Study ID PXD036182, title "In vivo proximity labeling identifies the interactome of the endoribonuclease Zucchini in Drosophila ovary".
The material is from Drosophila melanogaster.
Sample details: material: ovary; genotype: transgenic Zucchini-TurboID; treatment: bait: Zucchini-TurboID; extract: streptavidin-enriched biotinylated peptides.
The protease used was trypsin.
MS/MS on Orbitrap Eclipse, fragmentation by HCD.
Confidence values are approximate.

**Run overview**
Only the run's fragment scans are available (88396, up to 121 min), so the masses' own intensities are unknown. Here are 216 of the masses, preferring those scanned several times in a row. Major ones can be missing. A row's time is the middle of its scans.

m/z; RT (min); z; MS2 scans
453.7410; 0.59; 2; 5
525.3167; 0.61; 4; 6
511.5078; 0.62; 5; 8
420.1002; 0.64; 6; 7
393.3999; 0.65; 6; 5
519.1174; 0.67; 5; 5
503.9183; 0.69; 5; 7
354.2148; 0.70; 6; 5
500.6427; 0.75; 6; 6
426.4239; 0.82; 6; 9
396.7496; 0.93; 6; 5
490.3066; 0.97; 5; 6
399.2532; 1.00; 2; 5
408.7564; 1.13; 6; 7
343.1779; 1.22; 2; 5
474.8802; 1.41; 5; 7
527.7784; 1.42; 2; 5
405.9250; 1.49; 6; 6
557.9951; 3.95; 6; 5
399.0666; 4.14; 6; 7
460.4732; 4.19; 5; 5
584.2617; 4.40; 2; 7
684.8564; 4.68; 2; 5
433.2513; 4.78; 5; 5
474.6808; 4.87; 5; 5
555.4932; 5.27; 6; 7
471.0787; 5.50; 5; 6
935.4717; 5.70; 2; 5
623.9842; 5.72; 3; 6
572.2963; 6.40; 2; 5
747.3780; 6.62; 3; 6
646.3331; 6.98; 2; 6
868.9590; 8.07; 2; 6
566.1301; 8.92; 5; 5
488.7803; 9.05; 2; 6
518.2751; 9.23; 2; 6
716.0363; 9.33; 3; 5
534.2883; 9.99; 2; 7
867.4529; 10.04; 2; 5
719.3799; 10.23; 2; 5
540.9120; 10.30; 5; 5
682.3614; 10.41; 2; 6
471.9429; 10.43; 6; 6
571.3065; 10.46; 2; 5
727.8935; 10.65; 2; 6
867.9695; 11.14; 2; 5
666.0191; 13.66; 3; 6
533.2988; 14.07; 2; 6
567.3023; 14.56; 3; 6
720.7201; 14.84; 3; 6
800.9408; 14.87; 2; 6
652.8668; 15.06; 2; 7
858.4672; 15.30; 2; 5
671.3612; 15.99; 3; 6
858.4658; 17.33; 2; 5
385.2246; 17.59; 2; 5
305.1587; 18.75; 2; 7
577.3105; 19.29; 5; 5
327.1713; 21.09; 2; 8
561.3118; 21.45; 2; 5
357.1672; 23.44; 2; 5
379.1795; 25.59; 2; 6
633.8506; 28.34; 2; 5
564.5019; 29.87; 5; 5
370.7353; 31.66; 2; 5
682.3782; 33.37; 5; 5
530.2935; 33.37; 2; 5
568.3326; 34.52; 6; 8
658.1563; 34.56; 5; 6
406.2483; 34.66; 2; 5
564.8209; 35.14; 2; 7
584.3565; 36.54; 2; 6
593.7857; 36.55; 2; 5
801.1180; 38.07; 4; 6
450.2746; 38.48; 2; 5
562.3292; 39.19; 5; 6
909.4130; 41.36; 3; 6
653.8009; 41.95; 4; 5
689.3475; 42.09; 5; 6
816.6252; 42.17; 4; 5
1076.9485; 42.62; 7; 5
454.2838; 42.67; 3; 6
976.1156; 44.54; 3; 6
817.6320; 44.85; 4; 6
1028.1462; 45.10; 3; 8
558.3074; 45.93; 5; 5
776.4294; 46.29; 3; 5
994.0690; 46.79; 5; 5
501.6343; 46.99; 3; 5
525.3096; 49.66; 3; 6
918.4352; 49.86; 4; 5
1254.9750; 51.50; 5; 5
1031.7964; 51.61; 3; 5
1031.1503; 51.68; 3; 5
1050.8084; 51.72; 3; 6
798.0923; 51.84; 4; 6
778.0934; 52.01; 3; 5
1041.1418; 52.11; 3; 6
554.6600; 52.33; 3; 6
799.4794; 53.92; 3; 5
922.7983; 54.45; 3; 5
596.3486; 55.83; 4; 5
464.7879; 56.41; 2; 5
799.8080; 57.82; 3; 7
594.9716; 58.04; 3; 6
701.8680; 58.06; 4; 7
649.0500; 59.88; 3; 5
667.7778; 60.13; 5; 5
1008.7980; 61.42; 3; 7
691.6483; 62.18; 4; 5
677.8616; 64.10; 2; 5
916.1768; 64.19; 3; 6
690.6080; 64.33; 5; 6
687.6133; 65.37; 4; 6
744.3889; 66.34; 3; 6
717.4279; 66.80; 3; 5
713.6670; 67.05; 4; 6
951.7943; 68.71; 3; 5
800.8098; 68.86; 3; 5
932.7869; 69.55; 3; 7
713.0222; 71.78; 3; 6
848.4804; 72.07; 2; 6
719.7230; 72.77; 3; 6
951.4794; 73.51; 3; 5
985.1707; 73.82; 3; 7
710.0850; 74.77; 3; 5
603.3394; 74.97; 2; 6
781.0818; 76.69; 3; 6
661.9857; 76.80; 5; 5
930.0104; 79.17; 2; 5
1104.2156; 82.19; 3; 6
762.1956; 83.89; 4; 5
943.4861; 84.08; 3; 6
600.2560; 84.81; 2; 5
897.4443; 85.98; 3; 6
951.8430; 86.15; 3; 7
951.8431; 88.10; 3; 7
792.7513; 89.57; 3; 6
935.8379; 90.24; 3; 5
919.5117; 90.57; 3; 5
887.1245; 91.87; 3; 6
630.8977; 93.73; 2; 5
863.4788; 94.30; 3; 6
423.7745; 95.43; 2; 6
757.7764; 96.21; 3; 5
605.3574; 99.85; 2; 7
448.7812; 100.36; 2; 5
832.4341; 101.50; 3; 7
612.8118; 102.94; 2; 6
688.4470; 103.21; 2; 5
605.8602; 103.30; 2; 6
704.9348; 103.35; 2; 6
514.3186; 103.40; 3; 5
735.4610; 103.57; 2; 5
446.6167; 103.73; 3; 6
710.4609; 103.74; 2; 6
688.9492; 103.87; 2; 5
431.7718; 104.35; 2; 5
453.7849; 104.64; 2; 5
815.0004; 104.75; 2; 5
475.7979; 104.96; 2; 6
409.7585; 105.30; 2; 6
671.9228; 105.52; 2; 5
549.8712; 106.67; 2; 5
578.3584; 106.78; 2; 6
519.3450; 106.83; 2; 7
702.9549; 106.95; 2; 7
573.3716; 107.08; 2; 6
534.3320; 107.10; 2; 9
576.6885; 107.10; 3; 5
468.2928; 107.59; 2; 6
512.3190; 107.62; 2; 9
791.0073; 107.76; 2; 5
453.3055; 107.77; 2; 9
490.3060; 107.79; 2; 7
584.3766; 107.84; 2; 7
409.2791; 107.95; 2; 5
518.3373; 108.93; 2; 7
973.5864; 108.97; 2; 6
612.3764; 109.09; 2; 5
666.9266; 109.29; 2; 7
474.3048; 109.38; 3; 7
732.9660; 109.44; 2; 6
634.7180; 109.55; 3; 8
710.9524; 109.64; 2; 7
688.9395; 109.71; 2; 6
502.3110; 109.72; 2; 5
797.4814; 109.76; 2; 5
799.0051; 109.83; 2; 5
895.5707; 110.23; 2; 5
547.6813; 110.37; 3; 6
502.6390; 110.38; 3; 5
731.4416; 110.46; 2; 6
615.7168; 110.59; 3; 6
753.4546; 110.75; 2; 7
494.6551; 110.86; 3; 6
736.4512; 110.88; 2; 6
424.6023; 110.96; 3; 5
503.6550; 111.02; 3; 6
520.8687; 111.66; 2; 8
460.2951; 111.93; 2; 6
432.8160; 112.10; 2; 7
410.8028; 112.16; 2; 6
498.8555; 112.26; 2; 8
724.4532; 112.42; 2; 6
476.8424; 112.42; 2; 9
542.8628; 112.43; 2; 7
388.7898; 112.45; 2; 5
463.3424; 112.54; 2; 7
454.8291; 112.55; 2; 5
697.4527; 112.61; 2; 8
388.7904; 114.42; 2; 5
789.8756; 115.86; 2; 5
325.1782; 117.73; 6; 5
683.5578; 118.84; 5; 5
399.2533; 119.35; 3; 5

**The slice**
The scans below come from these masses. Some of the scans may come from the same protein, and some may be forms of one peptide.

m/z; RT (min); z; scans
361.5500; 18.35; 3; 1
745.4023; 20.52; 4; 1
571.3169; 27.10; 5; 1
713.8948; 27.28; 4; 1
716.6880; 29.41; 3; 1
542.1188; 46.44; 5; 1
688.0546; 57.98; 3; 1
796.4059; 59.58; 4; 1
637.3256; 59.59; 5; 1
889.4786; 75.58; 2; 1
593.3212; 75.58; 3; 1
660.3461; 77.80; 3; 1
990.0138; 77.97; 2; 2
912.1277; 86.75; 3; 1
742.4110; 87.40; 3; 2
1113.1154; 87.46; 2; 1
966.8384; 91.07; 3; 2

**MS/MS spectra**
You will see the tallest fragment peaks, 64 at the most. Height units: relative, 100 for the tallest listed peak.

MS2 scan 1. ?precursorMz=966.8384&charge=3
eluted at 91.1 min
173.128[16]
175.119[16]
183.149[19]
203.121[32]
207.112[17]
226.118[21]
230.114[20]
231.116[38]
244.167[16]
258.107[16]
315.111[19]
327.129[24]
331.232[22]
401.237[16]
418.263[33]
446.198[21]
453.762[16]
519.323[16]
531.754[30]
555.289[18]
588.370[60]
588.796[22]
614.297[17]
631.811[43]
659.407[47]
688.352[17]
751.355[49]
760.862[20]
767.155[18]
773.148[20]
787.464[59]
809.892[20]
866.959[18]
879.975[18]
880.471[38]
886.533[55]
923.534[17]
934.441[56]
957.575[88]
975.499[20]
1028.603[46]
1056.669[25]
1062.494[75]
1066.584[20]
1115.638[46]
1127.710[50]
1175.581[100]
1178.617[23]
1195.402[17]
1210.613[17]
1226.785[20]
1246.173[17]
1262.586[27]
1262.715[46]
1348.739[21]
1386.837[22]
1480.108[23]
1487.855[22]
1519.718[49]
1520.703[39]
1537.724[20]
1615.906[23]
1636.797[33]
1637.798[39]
Candidate peptides:
  [-17.0265]-QENYRLFQLSSTSVFSAAVQAGLSALK	very strong, 99%
From: E3 ubiquitin-protein transferase MAEA (Kaz, Q8MSB1)
Annotation: int SAA = 230.114; a3 = 327.129; y3 = 331.232; y4-NH3 = 401.237; y4 = 418.263; b8(2+) = 531.754; y6 = 588.370; b10(2+) = 631.811; y7 = 659.407; b13-NH3(2+) = 760.862; y8 = 787.464; b14-H2O(2+) = 809.892; y9 = 886.533; b7 = 934.441; y10 = 957.575; y11 = 1028.603; b8 = 1062.494; y12 = 1115.638; b9 = 1175.581; y13 = 1262.715; b13-H2O = 1519.718; b13-NH3 = 1520.703; b13 = 1537.724; b14 = 1636.797; b14 iso1 = 1637.798

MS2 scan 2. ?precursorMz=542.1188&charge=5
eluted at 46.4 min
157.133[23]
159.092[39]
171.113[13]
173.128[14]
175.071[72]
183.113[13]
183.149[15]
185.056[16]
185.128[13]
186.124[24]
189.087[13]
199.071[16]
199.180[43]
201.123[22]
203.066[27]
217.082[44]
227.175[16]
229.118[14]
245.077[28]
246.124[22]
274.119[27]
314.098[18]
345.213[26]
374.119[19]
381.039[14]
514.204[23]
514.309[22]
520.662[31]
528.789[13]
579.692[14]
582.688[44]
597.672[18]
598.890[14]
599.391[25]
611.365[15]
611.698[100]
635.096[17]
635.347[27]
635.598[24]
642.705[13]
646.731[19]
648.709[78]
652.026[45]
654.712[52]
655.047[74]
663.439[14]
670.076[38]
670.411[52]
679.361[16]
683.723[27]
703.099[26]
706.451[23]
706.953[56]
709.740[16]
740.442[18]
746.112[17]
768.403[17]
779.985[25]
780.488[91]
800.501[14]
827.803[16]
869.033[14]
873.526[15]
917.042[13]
Candidate peptides:
  ILDEEVASLHLEKLGVKLTKLTEK	strong, 90%
From: Adenosylhomocysteinase (Ahcy, Q27580)
Annotation: a2 = 199.180; b2 = 227.175; y15(3+) = 579.692; y18(3+) = 670.076; y18(3+) iso1 = 670.411; y19(3+) = 703.099; y20(3+) = 746.112; y14(2+) = 800.501; y15(2+) = 869.033

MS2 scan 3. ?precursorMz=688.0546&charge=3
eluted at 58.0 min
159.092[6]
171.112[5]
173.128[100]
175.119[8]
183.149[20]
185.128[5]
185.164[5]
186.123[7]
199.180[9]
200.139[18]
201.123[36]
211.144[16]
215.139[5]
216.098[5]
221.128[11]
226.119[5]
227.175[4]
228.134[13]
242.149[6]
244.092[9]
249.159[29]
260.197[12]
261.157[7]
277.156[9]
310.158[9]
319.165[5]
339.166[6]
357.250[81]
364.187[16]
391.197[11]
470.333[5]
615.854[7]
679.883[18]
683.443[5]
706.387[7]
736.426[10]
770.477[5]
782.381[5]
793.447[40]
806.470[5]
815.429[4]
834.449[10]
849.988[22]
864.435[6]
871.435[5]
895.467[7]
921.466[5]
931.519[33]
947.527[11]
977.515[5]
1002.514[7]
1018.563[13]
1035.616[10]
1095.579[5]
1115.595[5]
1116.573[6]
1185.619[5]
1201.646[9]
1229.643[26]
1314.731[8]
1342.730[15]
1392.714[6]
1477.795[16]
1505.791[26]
Candidate peptides:
  SIYINIQMRPQFTIPLK	very strong, 99%
From: Contactin (Cont, Q9VN14)
Annotation: a2 = 173.128; int IP-CO = 183.149; int IN-CO = 200.139; b2 = 201.123; int IP = 211.144; int TI = 215.139; int PQ = 226.119; int IN = 228.134; int IQ = 242.149; int IY-CO = 249.159; y2 = 260.197; int IY = 277.156; y3 = 357.250; b3 = 364.187; int YIN = 391.197; y4 = 470.333; y10(2+) = 615.854; y11(2+) = 679.883; y12(2+) = 736.426; y13(2+) = 793.447; b7-NH3 = 815.429; y14(2+) = 849.988; y15(2+) = 931.519

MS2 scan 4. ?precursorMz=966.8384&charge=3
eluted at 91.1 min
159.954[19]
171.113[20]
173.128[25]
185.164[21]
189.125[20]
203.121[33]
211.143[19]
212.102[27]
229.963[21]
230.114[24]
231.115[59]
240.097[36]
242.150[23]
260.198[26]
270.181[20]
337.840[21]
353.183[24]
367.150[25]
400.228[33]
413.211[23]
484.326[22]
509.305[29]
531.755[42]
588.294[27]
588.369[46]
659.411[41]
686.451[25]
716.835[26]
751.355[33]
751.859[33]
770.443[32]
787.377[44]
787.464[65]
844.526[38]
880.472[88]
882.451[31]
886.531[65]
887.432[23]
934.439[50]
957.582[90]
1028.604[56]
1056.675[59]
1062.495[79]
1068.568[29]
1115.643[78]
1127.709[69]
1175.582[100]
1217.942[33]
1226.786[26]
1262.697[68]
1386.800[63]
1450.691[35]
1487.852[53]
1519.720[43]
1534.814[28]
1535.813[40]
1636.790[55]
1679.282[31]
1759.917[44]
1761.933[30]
Same precursor as scan 1 and at about the same time. The peaks in common include scan 1's y6, y7, y8, y9, y10, y11, y12 and y13.
Candidate peptides:
  [-17.0265]-QENYRLFQLSSTSVFSAAVQAGLSALK	very strong, 99%
From: E3 ubiquitin-protein transferase MAEA (Kaz, Q8MSB1)
Annotation: int AV = 171.113; int SAA-H2O = 212.102; int SAA = 230.114; int QL = 242.150; y2 = 260.198; b8(2+) = 531.755; b9(2+) = 588.294; y6 = 588.369; y7 = 659.411; b12-H2O(2+) = 716.835; y8-NH3 = 770.443; b6 = 787.377; y8 = 787.464; y9 = 886.531; b7 = 934.439; y10 = 957.582; y11 = 1028.604; b8 = 1062.495; y12 = 1115.643; b9 = 1175.582; y13 = 1262.697; b12 = 1450.691; b13-H2O = 1519.720; b14 = 1636.790

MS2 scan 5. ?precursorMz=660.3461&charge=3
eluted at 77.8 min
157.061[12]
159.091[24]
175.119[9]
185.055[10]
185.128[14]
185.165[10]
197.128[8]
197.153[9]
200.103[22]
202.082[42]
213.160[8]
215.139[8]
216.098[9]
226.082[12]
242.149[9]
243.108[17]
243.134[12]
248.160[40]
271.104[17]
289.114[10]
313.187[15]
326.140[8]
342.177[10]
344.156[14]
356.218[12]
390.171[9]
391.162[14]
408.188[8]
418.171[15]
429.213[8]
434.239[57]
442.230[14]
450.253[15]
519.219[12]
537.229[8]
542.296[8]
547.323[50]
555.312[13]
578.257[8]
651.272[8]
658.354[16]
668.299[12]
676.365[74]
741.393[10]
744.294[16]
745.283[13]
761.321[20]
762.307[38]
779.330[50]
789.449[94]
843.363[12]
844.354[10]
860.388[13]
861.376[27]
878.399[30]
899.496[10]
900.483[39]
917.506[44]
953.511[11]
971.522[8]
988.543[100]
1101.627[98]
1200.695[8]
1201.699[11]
Candidate peptides:
  SNSFTNQVLAQIELWTK	very strong, 99%
From: Adenosylhomocysteinase (Ahcy, Q27580)
Annotation: Imm-W = 159.091; b2-NH3 = 185.055; int LA = 185.128; int VL-CO = 185.165; int AQ = 200.103; b2 = 202.082; int VL = 213.160; int IE-CO = 215.139; int TN = 216.098; int QI = 242.149; int NQ = 243.108; int IE = 243.134; y2 = 248.160; b3-H2O = 271.104; b3 = 289.114; int LAQ = 313.187; int NQV = 342.177; int TNQ = 344.156; int IEL = 356.218; b4-H2O = 418.171; int ELW = 429.213; y3 = 434.239; int AQIE = 442.230; y7-H2O(2+) = 450.253; b5-H2O = 519.219; b5 = 537.229; int IELW = 542.296; y4 = 547.323; b6 = 651.272; y5-H2O = 658.354; y5 = 676.365; b7-H2O = 761.321; b7-NH3 = 762.307; b7 = 779.330; y6 = 789.449; b8-H2O = 860.388; b8-NH3 = 861.376; b8 = 878.399; y7-H2O = 899.496; y7-NH3 = 900.483; y7 = 917.506; y8-NH3 = 971.522; y8 = 988.543; y9 = 1101.627; y10 = 1200.695; y10 iso1 = 1201.699

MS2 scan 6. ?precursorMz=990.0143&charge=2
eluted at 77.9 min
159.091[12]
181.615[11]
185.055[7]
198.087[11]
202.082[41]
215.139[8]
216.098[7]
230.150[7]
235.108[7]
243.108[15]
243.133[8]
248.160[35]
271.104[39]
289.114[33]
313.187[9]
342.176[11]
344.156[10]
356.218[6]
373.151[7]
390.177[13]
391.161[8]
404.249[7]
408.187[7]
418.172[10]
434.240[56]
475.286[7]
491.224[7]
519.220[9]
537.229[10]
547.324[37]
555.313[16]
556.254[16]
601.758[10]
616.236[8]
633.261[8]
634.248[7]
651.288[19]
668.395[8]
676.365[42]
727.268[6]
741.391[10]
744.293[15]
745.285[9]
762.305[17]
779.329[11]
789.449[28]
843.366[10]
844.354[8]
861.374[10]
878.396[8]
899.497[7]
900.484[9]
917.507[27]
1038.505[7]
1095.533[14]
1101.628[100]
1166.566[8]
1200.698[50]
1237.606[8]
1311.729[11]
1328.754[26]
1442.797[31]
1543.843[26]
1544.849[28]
The same neutral mass as scan 5, in a different charge state and at about the same time. The peaks in common include scan 5's y2, y3, y4, y5, y6, y7, y9 and y10.
Candidate peptides:
  SNSFTNQVLAQIELWTK	very strong, 99%
From: Adenosylhomocysteinase (Ahcy, Q27580)
Annotation: Imm-W = 159.091; b2-NH3 = 185.055; int TN-H2O = 198.087; b2 = 202.082; int IE-CO = 215.139; int TN = 216.098; y2-H2O = 230.150; int SF = 235.108; int NQ = 243.108; int IE = 243.133; y2 = 248.160; b3-H2O = 271.104; b3 = 289.114; int LAQ = 313.187; int NQV = 342.176; int TNQ = 344.156; int IEL = 356.218; b4-H2O = 418.172; y3 = 434.240; int FTNQ = 491.224; b5-H2O = 519.220; b5 = 537.229; y4 = 547.324; b6-H2O = 633.261; b6-NH3 = 634.248; y5 = 676.365; b7-NH3 = 762.305; b7 = 779.329; y6 = 789.449; b8-NH3 = 861.374; b8 = 878.396; y7-H2O = 899.497; y7-NH3 = 900.484; y7 = 917.507; y9 = 1101.628; y10 = 1200.698; y11-NH3 = 1311.729; y11 = 1328.754; y12 = 1442.797; y13 = 1543.843; y13 iso1 = 1544.849

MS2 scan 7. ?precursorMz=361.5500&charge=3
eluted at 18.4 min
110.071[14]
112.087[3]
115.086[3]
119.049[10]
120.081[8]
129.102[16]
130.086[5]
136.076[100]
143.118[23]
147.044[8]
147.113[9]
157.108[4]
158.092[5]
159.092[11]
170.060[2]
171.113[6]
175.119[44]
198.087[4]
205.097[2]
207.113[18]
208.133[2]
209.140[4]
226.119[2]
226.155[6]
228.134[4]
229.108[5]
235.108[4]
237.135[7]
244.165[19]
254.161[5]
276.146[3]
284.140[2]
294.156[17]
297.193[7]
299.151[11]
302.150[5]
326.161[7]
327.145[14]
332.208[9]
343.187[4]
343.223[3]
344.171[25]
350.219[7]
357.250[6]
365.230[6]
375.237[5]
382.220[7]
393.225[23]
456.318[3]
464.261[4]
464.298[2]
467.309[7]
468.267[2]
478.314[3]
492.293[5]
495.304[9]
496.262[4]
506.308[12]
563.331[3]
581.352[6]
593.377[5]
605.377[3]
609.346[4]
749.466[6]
Candidate peptides:
  YAVGVHVLPK	very strong, 99%
From: Adenosylhomocysteinase (Ahcy, Q27580)
Annotation: Imm-H = 110.071; y1-H2O = 129.102; y1-NH3 = 130.086; Imm-Y = 136.076; y1 = 147.113; a2 = 207.113; y2-H2O = 226.155; int AVG = 228.134; b2 = 235.108; y2 = 244.165; int GVH = 294.156; y5(2+) = 297.193; int HVL = 350.219; y3 = 357.250; y7(2+) = 375.237; int VGVH = 393.225; y4 = 456.318; y5 = 593.377; y7 = 749.466

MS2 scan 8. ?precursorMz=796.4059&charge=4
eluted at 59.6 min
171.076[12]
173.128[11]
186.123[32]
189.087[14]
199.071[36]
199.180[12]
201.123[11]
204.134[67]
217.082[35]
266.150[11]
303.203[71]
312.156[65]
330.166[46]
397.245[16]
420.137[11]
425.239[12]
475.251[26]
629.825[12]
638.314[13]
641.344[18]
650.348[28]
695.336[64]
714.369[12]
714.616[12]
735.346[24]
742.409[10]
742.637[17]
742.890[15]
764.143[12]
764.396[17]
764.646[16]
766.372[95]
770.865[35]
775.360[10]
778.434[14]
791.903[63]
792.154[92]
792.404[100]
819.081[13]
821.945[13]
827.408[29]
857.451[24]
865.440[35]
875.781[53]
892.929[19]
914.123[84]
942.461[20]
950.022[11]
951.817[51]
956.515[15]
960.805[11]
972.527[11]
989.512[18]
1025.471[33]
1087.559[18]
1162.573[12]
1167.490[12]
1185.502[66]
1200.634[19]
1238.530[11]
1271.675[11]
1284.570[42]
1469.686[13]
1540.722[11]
Candidate peptides:
  ESLIDGIKRATDVMIAGKVC[+57.0215]C[+57.0215]VAGYGDVGK	very strong, 99%
From: Adenosylhomocysteinase (Ahcy, Q27580)
Annotation: int SL-CO = 173.128; y2-H2O = 186.123; a2 = 189.087; b2-H2O = 199.071; int SL = 201.123; y2 = 204.134; b2 = 217.082; y3 = 303.203; b3-H2O = 312.156; b3 = 330.166; int VC[+57.0215]C[+57.0215] = 420.137; b4-H2O = 425.239; y5 = 475.251; y6 = 638.314; b12-H2O(2+) = 641.344; b12(2+) = 650.348; y7 = 695.336; y14(2+) = 735.346; y29(4+) = 764.143; y29(4+) iso1 = 764.396; y29(4+) iso2 = 764.646; y8 = 766.372; y15(2+) = 770.865; prec-H2O(4+) = 791.903; prec-NH3(4+) = 792.154; prec-NH3(4+) iso1 = 792.404; y23(3+) = 819.081; b15(2+) = 821.945; y16(2+) = 827.408; y9 = 865.440; y25(3+) = 875.781; y17(2+) = 892.929; y26(3+) = 914.123; y18(2+) = 942.461; b18(2+) = 950.022; y27(3+) = 951.817; b27(3+) = 960.805; y28(3+) = 989.512; y10 = 1025.471; y11-H2O = 1167.490; y11 = 1185.502; y12 = 1284.570; y14 = 1469.686; y15 = 1540.722

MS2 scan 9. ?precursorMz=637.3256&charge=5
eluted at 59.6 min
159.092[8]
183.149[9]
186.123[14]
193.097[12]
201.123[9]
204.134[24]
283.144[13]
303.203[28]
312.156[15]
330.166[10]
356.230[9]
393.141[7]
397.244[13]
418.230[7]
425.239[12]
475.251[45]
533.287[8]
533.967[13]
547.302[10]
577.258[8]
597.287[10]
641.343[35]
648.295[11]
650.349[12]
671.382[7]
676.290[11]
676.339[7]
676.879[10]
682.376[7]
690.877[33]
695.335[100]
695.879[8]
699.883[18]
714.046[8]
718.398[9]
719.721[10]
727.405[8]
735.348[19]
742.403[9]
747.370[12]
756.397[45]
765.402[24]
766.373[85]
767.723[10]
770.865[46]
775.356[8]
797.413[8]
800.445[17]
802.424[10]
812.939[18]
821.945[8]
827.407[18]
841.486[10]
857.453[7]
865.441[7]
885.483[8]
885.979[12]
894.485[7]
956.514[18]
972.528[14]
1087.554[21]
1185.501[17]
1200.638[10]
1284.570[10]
Same neutral mass as scan 8, in a different charge state and at about the same time. The peaks in common include that scan's y7, y8, y9, y11, y12, y14(2+), y15(2+) and y16(2+).
Candidate peptides:
  ESLIDGIKRATDVMIAGKVC[+57.0215]C[+57.0215]VAGYGDVGK	very strong, 99%
From: Adenosylhomocysteinase (Ahcy, Q27580)
Annotation: y2-H2O = 186.123; int SL = 201.123; y2 = 204.134; y3 = 303.203; b3-H2O = 312.156; b3 = 330.166; int AGKV = 356.230; int GYGD = 393.141; y4 = 418.230; b4-H2O = 425.239; y5 = 475.251; b6-H2O = 597.287; b12-H2O(2+) = 641.343; b12(2+) = 650.349; b13-H2O(2+) = 690.877; y7 = 695.335; b13(2+) = 699.883; y14(2+) = 735.348; b14-H2O(2+) = 756.397; b14(2+) = 765.402; y8 = 766.373; y15(2+) = 770.865; b15-H2O(2+) = 812.939; b15(2+) = 821.945; y16(2+) = 827.407; y9 = 865.441; b17(2+) = 885.979; y11 = 1185.501; y12 = 1284.570

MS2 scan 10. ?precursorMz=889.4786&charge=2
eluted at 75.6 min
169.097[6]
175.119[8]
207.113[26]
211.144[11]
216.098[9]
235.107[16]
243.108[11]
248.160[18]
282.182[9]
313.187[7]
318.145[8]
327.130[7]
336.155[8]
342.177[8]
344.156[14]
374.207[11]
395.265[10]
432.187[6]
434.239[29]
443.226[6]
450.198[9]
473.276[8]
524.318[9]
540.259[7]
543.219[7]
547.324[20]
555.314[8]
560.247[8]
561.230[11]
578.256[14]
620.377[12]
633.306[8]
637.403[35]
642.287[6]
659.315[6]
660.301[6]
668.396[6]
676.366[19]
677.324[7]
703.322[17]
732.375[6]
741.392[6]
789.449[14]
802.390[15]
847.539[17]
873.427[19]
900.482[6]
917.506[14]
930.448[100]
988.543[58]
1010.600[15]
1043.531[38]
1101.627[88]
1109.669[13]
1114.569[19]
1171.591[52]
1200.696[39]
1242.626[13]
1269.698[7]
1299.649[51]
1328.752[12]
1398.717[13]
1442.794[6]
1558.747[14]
Relative to scan 6, the neutral mass is about 201.07 Da lighter. Shared peaks include scan 6's y4, y5, y6, y7, y9, y10, y11 and y12. Moved by the same mass: scan 6's b5 to 336.155 (b3 here), b7 to 578.256 (b5 here), b8 to 677.324 (b6 here).
Candidate peptides:
  SFTNQVLAQIELWTK	very strong, 99%
From: Adenosylhomocysteinase (Ahcy, Q27580)
Annotation: a2 = 207.113; int TN = 216.098; b2 = 235.107; int NQ = 243.108; y2 = 248.160; int LAQ = 313.187; b3-H2O = 318.145; b3 = 336.155; int NQV = 342.177; int TNQ = 344.156; b4-H2O = 432.187; y3 = 434.239; int TNQV = 443.226; b4 = 450.198; y4 = 547.324; b5-H2O = 560.247; b5-NH3 = 561.230; b5 = 578.256; b6-H2O = 659.315; b6-NH3 = 660.301; y5 = 676.366; b6 = 677.324; y6 = 789.449; y7-NH3 = 900.482; y7 = 917.506; y8 = 988.543; y9 = 1101.627; y10 = 1200.696; y11 = 1328.752; y12 = 1442.794

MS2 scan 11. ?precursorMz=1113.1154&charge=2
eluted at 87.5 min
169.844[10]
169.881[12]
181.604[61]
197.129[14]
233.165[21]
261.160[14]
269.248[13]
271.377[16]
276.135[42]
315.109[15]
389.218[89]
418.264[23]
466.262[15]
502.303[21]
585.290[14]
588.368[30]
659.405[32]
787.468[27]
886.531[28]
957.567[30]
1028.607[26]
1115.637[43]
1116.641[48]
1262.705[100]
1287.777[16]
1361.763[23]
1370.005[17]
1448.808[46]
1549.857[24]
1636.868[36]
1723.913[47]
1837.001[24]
Relative to scan 1, this peptide measures about 673.28 Da lighter. Shared peaks include scan 1's y6, y7, y8, y9, y10, y11, y12 and y13. Shifted by that mass: that scan's b7 to 261.160 (b2 here), b8 to 389.218 (b3 here), b9 to 502.303 (b4 here).
Candidate peptides:
  LFQLSSTSVFSAAVQAGLSALK	very strong, 99%
From: E3 ubiquitin-protein transferase MAEA (Kaz, Q8MSB1)
Annotation: a2 = 233.165; b2 = 261.160; int FQ = 276.135; b3 = 389.218; y4 = 418.264; b4 = 502.303; y6 = 588.368; y7 = 659.405; y8 = 787.468; y9 = 886.531; y10 = 957.567; y11 = 1028.607; y12 = 1115.637; y12 iso1 = 1116.641; y13 = 1262.705; y14 = 1361.763; y15 = 1448.808; y16 = 1549.857; y17 = 1636.868; y18 = 1723.913; y19 = 1837.001

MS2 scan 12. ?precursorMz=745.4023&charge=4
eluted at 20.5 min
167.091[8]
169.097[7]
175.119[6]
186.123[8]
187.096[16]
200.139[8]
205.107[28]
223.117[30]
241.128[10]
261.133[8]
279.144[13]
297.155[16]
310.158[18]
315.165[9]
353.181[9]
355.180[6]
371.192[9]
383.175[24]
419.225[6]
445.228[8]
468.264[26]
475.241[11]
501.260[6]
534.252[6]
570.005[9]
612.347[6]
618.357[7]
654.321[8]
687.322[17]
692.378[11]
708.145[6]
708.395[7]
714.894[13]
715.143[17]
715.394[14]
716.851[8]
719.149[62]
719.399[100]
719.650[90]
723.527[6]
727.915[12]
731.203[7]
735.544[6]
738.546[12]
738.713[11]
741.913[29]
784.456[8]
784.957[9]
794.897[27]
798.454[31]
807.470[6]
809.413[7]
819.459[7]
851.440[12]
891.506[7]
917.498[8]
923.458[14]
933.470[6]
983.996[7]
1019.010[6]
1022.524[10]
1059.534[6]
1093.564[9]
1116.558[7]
Candidate peptides:
  LTKLTEKQATYLGVSQTGPFKPDHYR	strong, 90%
From: Adenosylhomocysteinase (Ahcy, Q27580)
Annotation: y1 = 175.119; y3 = 475.241; y5 = 687.322; y12(2+) = 716.851; y14(2+) = 794.897; y15(2+) = 851.440; y18(2+) = 1019.010; y8 = 1059.534; y9 = 1116.558

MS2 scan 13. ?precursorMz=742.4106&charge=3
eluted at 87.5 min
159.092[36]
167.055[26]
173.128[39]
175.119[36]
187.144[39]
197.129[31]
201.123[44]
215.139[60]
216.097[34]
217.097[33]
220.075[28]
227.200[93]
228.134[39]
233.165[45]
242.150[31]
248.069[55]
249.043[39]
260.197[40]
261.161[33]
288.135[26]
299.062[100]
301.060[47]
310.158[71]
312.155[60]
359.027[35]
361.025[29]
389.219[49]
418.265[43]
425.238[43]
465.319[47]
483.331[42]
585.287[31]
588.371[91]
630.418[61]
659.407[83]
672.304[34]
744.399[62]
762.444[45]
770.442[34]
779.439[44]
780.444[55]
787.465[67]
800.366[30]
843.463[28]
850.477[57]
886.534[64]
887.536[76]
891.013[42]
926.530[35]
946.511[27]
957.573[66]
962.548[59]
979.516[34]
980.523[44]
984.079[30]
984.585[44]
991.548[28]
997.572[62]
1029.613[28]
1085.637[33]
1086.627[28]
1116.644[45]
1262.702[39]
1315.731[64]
The same neutral mass as scan 11, at another charge and at about the same time. Shared peaks include that scan's b3, y4, y6, y7, y8, y9, y10 and y13.
Candidate peptides:
  LFQLSSTSVFSAAVQAGLSALK	strong, 90%
From: E3 ubiquitin-protein transferase MAEA (Kaz, Q8MSB1)
Annotation: y4-NH3(2+) = 201.123; a2 = 233.165; int AAV = 242.150; y2 = 260.197; b2 = 261.161; b3 = 389.219; y4 = 418.265; y6 = 588.371; y7 = 659.407; y8-NH3 = 770.442; y8 = 787.465; y9 = 886.534; y10 = 957.573; y13 = 1262.702

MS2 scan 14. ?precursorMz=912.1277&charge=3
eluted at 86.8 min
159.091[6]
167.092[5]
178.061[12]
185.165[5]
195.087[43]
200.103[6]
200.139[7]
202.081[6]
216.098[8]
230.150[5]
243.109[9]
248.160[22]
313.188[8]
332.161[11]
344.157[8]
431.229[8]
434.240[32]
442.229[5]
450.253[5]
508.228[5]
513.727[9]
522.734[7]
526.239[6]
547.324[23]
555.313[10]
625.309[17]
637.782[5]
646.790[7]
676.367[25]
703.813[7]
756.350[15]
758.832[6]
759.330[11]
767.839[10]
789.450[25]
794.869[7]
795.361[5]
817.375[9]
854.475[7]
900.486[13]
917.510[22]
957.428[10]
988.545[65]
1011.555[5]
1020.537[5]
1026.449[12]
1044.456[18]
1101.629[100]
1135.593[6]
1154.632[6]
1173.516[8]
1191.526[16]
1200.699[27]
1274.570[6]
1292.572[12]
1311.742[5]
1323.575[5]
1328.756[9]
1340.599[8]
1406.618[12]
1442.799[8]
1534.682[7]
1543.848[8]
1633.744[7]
Relative to scan 5, the neutral mass is about 755.34 Da heavier. Recurring here: scan 5's y3, y4, y5, y6, y7, y8, y9 and y10. Shifted by that mass: that scan's b2 to 957.428 (b9 here), b3 to 1044.456 (b10 here), b5 to 1292.572 (b12 here), b6 to 1406.618 (b13 here), b7 to 1534.682 (b14 here).
Candidate peptides:
  GHPSFVMSNSFTNQVLAQIELWTK	very strong, 99%
From: Adenosylhomocysteinase (Ahcy, Q27580)
Annotation: Imm-W = 159.091; a2 = 167.092; b2 = 195.087; int AQ = 200.103; int SN = 202.081; int TN = 216.098; y2-H2O = 230.150; int NQ = 243.109; y2 = 248.160; int LAQ = 313.188; int PSF = 332.161; int TNQ = 344.157; int PSFV = 431.229; y3 = 434.240; int AQIE = 442.229; y7-H2O(2+) = 450.253; b5-H2O = 508.228; b10-H2O(2+) = 513.727; b10(2+) = 522.734; b5 = 526.239; y4 = 547.324; b6 = 625.309; b12-H2O(2+) = 637.782; b12(2+) = 646.790; y5 = 676.367; b13(2+) = 703.813; b7 = 756.350; b14-H2O(2+) = 758.832; b14-NH3(2+) = 759.330; b14(2+) = 767.839; y6 = 789.450; b15(2+) = 817.375; y7-NH3 = 900.486; y7 = 917.510; b9 = 957.428; y8 = 988.545; b10-H2O = 1026.449; b10 = 1044.456; y9 = 1101.629; b11-H2O = 1173.516; b11 = 1191.526; y10 = 1200.699; b12-H2O = 1274.570; b12 = 1292.572; y11-NH3 = 1311.742; y11 = 1328.756; b13 = 1406.618; y12 = 1442.799; b14 = 1534.682; y13 = 1543.848; b15 = 1633.744

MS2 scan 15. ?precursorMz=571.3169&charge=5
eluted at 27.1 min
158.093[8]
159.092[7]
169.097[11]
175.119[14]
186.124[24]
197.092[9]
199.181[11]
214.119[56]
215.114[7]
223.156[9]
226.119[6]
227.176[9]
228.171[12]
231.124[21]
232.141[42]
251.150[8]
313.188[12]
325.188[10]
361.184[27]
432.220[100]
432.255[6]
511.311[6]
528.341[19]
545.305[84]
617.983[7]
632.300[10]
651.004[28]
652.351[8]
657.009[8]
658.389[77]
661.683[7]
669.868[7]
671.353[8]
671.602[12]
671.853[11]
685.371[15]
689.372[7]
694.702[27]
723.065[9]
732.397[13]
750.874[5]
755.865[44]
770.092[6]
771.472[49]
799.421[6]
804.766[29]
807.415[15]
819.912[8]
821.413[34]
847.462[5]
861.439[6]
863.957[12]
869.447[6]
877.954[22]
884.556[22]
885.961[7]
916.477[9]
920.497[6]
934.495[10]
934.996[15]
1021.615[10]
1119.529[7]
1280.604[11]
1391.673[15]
Candidate peptides:
  VNVKPQVDRYTMQSGKHIILLAEGR	very strong, 99%
From: Adenosylhomocysteinase (Ahcy, Q27580)
Annotation: y1-NH3 = 158.093; y1 = 175.119; a2 = 186.124; b2-NH3 = 197.092; int II-CO = 199.181; b2 = 214.119; y2-NH3 = 215.114; int HI-CO = 223.156; int PQ = 226.119; int II = 227.176; int VK = 228.171; y2 = 232.141; int HI = 251.150; b3 = 313.188; b6-NH3(2+) = 325.188; y3 = 361.184; y4 = 432.220; y9(2+) = 511.311; y5 = 545.305; b17(3+) = 657.009; y6 = 658.389; b18(3+) = 694.702; b19(3+) = 732.397; b20(3+) = 770.092; y7 = 771.472; y21(3+) = 804.766; y22(3+) = 847.462; y8 = 884.556; b16(2+) = 916.477; y9 = 1021.615

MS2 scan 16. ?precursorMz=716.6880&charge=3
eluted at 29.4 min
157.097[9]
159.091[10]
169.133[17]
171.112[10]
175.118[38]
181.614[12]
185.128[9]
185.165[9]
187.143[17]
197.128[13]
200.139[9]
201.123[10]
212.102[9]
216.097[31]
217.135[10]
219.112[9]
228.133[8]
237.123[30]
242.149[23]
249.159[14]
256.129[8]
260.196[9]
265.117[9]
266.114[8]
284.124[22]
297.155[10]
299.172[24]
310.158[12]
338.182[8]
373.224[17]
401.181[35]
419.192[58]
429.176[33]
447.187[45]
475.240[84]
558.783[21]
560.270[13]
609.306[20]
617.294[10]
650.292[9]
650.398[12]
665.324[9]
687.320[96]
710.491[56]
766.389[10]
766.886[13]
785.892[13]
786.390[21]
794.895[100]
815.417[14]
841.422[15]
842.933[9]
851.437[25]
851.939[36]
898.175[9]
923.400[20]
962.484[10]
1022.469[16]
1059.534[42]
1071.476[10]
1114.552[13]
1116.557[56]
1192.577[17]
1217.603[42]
Against scan 12, this peptide measures about 830.54 Da lighter. Shared peaks include that scan's y1, y3, y5, y8, y9, y14(2+) and y15(2+).
Candidate peptides:
  [-17.0265]-QATYLGVSQTGPFKPDHYR	very strong, 99%
From: Adenosylhomocysteinase (Ahcy, Q27580)
Annotation: int GV = 157.097; int LG = 171.112; y1 = 175.118; int SQ = 216.097; int TY-CO = 237.123; a3 = 256.129; int TY = 265.117; b3-H2O = 266.114; b3 = 284.124; y2 = 338.182; int PFK = 373.224; a4 = 419.192; b4-H2O = 429.176; b4 = 447.187; y3 = 475.240; y9(2+) = 558.783; b5 = 560.270; y10(2+) = 609.306; b6 = 617.294; y5 = 687.320; y13(2+) = 766.389; y13(2+) iso1 = 766.886; y14-H2O(2+) = 785.892; y14-NH3(2+) = 786.390; y14(2+) = 794.895; y6 = 815.417; y15(2+) = 851.437; y15(2+) iso1 = 851.939; y7 = 962.484; y8 = 1059.534; y9 = 1116.557; y10 = 1217.603

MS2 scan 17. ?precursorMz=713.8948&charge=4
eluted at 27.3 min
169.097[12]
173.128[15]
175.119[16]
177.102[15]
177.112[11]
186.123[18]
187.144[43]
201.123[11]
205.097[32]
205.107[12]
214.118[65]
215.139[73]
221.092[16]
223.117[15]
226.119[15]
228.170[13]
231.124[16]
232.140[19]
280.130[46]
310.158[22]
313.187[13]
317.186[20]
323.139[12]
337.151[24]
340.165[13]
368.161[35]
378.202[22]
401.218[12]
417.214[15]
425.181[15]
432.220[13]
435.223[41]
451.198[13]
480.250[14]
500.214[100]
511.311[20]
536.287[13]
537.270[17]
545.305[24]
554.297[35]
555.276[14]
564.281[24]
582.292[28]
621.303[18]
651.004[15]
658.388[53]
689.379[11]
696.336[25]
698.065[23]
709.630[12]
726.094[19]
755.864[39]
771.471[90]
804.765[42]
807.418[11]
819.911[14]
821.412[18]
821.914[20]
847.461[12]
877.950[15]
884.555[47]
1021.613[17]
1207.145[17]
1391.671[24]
Same neutral mass as scan 15, in a different charge state and at about the same time. The peaks in common include that scan's y5, y6, y7, y8, y9, y9(2+), y21(3+) and y22(3+).
Candidate peptides:
  VNVKPQVDRYTMQSGKHIILLAEGR	strong, 90%
From: Adenosylhomocysteinase (Ahcy, Q27580)
Annotation: y1 = 175.119; a2 = 186.123; b2 = 214.118; y2 = 232.140; b3 = 313.187; y4 = 432.220; y9(2+) = 511.311; y5 = 545.305; y6 = 658.388; y7 = 771.471; y21(3+) = 804.765; y22(3+) = 847.461; y8 = 884.555; y9 = 1021.613

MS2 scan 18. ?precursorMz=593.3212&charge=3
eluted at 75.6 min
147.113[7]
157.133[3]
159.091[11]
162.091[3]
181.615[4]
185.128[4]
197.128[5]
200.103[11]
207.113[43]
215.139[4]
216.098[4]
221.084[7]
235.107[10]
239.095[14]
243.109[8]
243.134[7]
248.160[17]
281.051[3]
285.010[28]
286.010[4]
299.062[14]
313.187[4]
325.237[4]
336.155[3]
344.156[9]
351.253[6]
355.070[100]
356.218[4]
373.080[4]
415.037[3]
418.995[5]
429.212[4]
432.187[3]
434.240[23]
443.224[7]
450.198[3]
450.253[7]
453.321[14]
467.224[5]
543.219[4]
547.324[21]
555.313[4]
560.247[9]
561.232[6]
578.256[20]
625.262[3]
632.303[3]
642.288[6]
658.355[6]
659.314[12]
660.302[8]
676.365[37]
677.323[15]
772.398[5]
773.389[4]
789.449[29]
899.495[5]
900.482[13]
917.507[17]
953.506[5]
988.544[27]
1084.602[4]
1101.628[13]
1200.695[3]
Same neutral mass as scan 10, in a different charge state and at about the same time. Recurring here: that scan's y3, y4, y5, y6, y7, y8, y9 and y10.
Candidate peptides:
  SFTNQVLAQIELWTK	very strong, 99%
From: Adenosylhomocysteinase (Ahcy, Q27580)
Annotation: y1 = 147.113; int LA-CO = 157.133; Imm-W = 159.091; int LA = 185.128; int AQ = 200.103; a2 = 207.113; int IE-CO = 215.139; int TN = 216.098; b2 = 235.107; int NQ = 243.109; int IE = 243.134; y2 = 248.160; int LAQ = 313.187; b3 = 336.155; int TNQ = 344.156; int IEL = 356.218; int ELW = 429.212; b4-H2O = 432.187; y3 = 434.240; int TNQV = 443.224; b4 = 450.198; y7-H2O(2+) = 450.253; y4 = 547.324; b5-H2O = 560.247; b5-NH3 = 561.232; b5 = 578.256; y5-H2O = 658.355; b6-H2O = 659.314; b6-NH3 = 660.302; y5 = 676.365; b6 = 677.323; b7-H2O = 772.398; b7-NH3 = 773.389; y6 = 789.449; y7-H2O = 899.495; y7-NH3 = 900.482; y7 = 917.507; y8 = 988.544; y9-NH3 = 1084.602; y9 = 1101.628; y10 = 1200.695

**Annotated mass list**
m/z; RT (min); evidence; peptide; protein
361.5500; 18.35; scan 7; YAVGVHVLPK; Ahcy
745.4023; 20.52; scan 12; LTKLTEKQATYLGVSQTGPFKPDHYR; Ahcy
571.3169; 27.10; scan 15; VNVKPQVDRYTMQSGKHIILLAEGR; Ahcy
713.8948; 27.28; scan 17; VNVKPQVDRYTMQSGKHIILLAEGR; Ahcy
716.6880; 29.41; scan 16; [-17.0265]-QATYLGVSQTGPFKPDHYR; Ahcy
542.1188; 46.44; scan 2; ILDEEVASLHLEKLGVKLTKLTEK; Ahcy
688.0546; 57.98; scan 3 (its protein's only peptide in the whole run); SIYINIQMRPQFTIPLK; Cont (rests on one peptide)
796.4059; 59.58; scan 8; ESLIDGIKRATDVMIAGKVC[+57.0215]C[+57.0215]VAGYGDVGK; Ahcy
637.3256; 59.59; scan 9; ESLIDGIKRATDVMIAGKVC[+57.0215]C[+57.0215]VAGYGDVGK; Ahcy
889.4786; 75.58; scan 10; SFTNQVLAQIELWTK; Ahcy
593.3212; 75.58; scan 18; SFTNQVLAQIELWTK; Ahcy
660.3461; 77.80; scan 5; SNSFTNQVLAQIELWTK; Ahcy
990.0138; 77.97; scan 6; SNSFTNQVLAQIELWTK; Ahcy
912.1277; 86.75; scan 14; GHPSFVMSNSFTNQVLAQIELWTK; Ahcy
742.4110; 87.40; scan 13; LFQLSSTSVFSAAVQAGLSALK; Kaz
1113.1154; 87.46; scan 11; LFQLSSTSVFSAAVQAGLSALK; Kaz
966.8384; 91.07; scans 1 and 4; [-17.0265]-QENYRLFQLSSTSVFSAAVQAGLSALK; Kaz

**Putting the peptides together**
- Scans 1, 4, 11 and 13: 2 peptides of E3 ubiquitin-protein transferase MAEA (Kaz, Q8MSB1). These scans cover residues 271-297 of its 394 residues.
- Scans 2, 5, 6, 7, 8, 9, 10, 12, 14, 15, 16, 17 and 18: 9 peptides of Adenosylhomocysteinase (Ahcy, Q27580). These scans cover residues 197-226, 319-343, 352-375 and 379-431 of its 432 residues.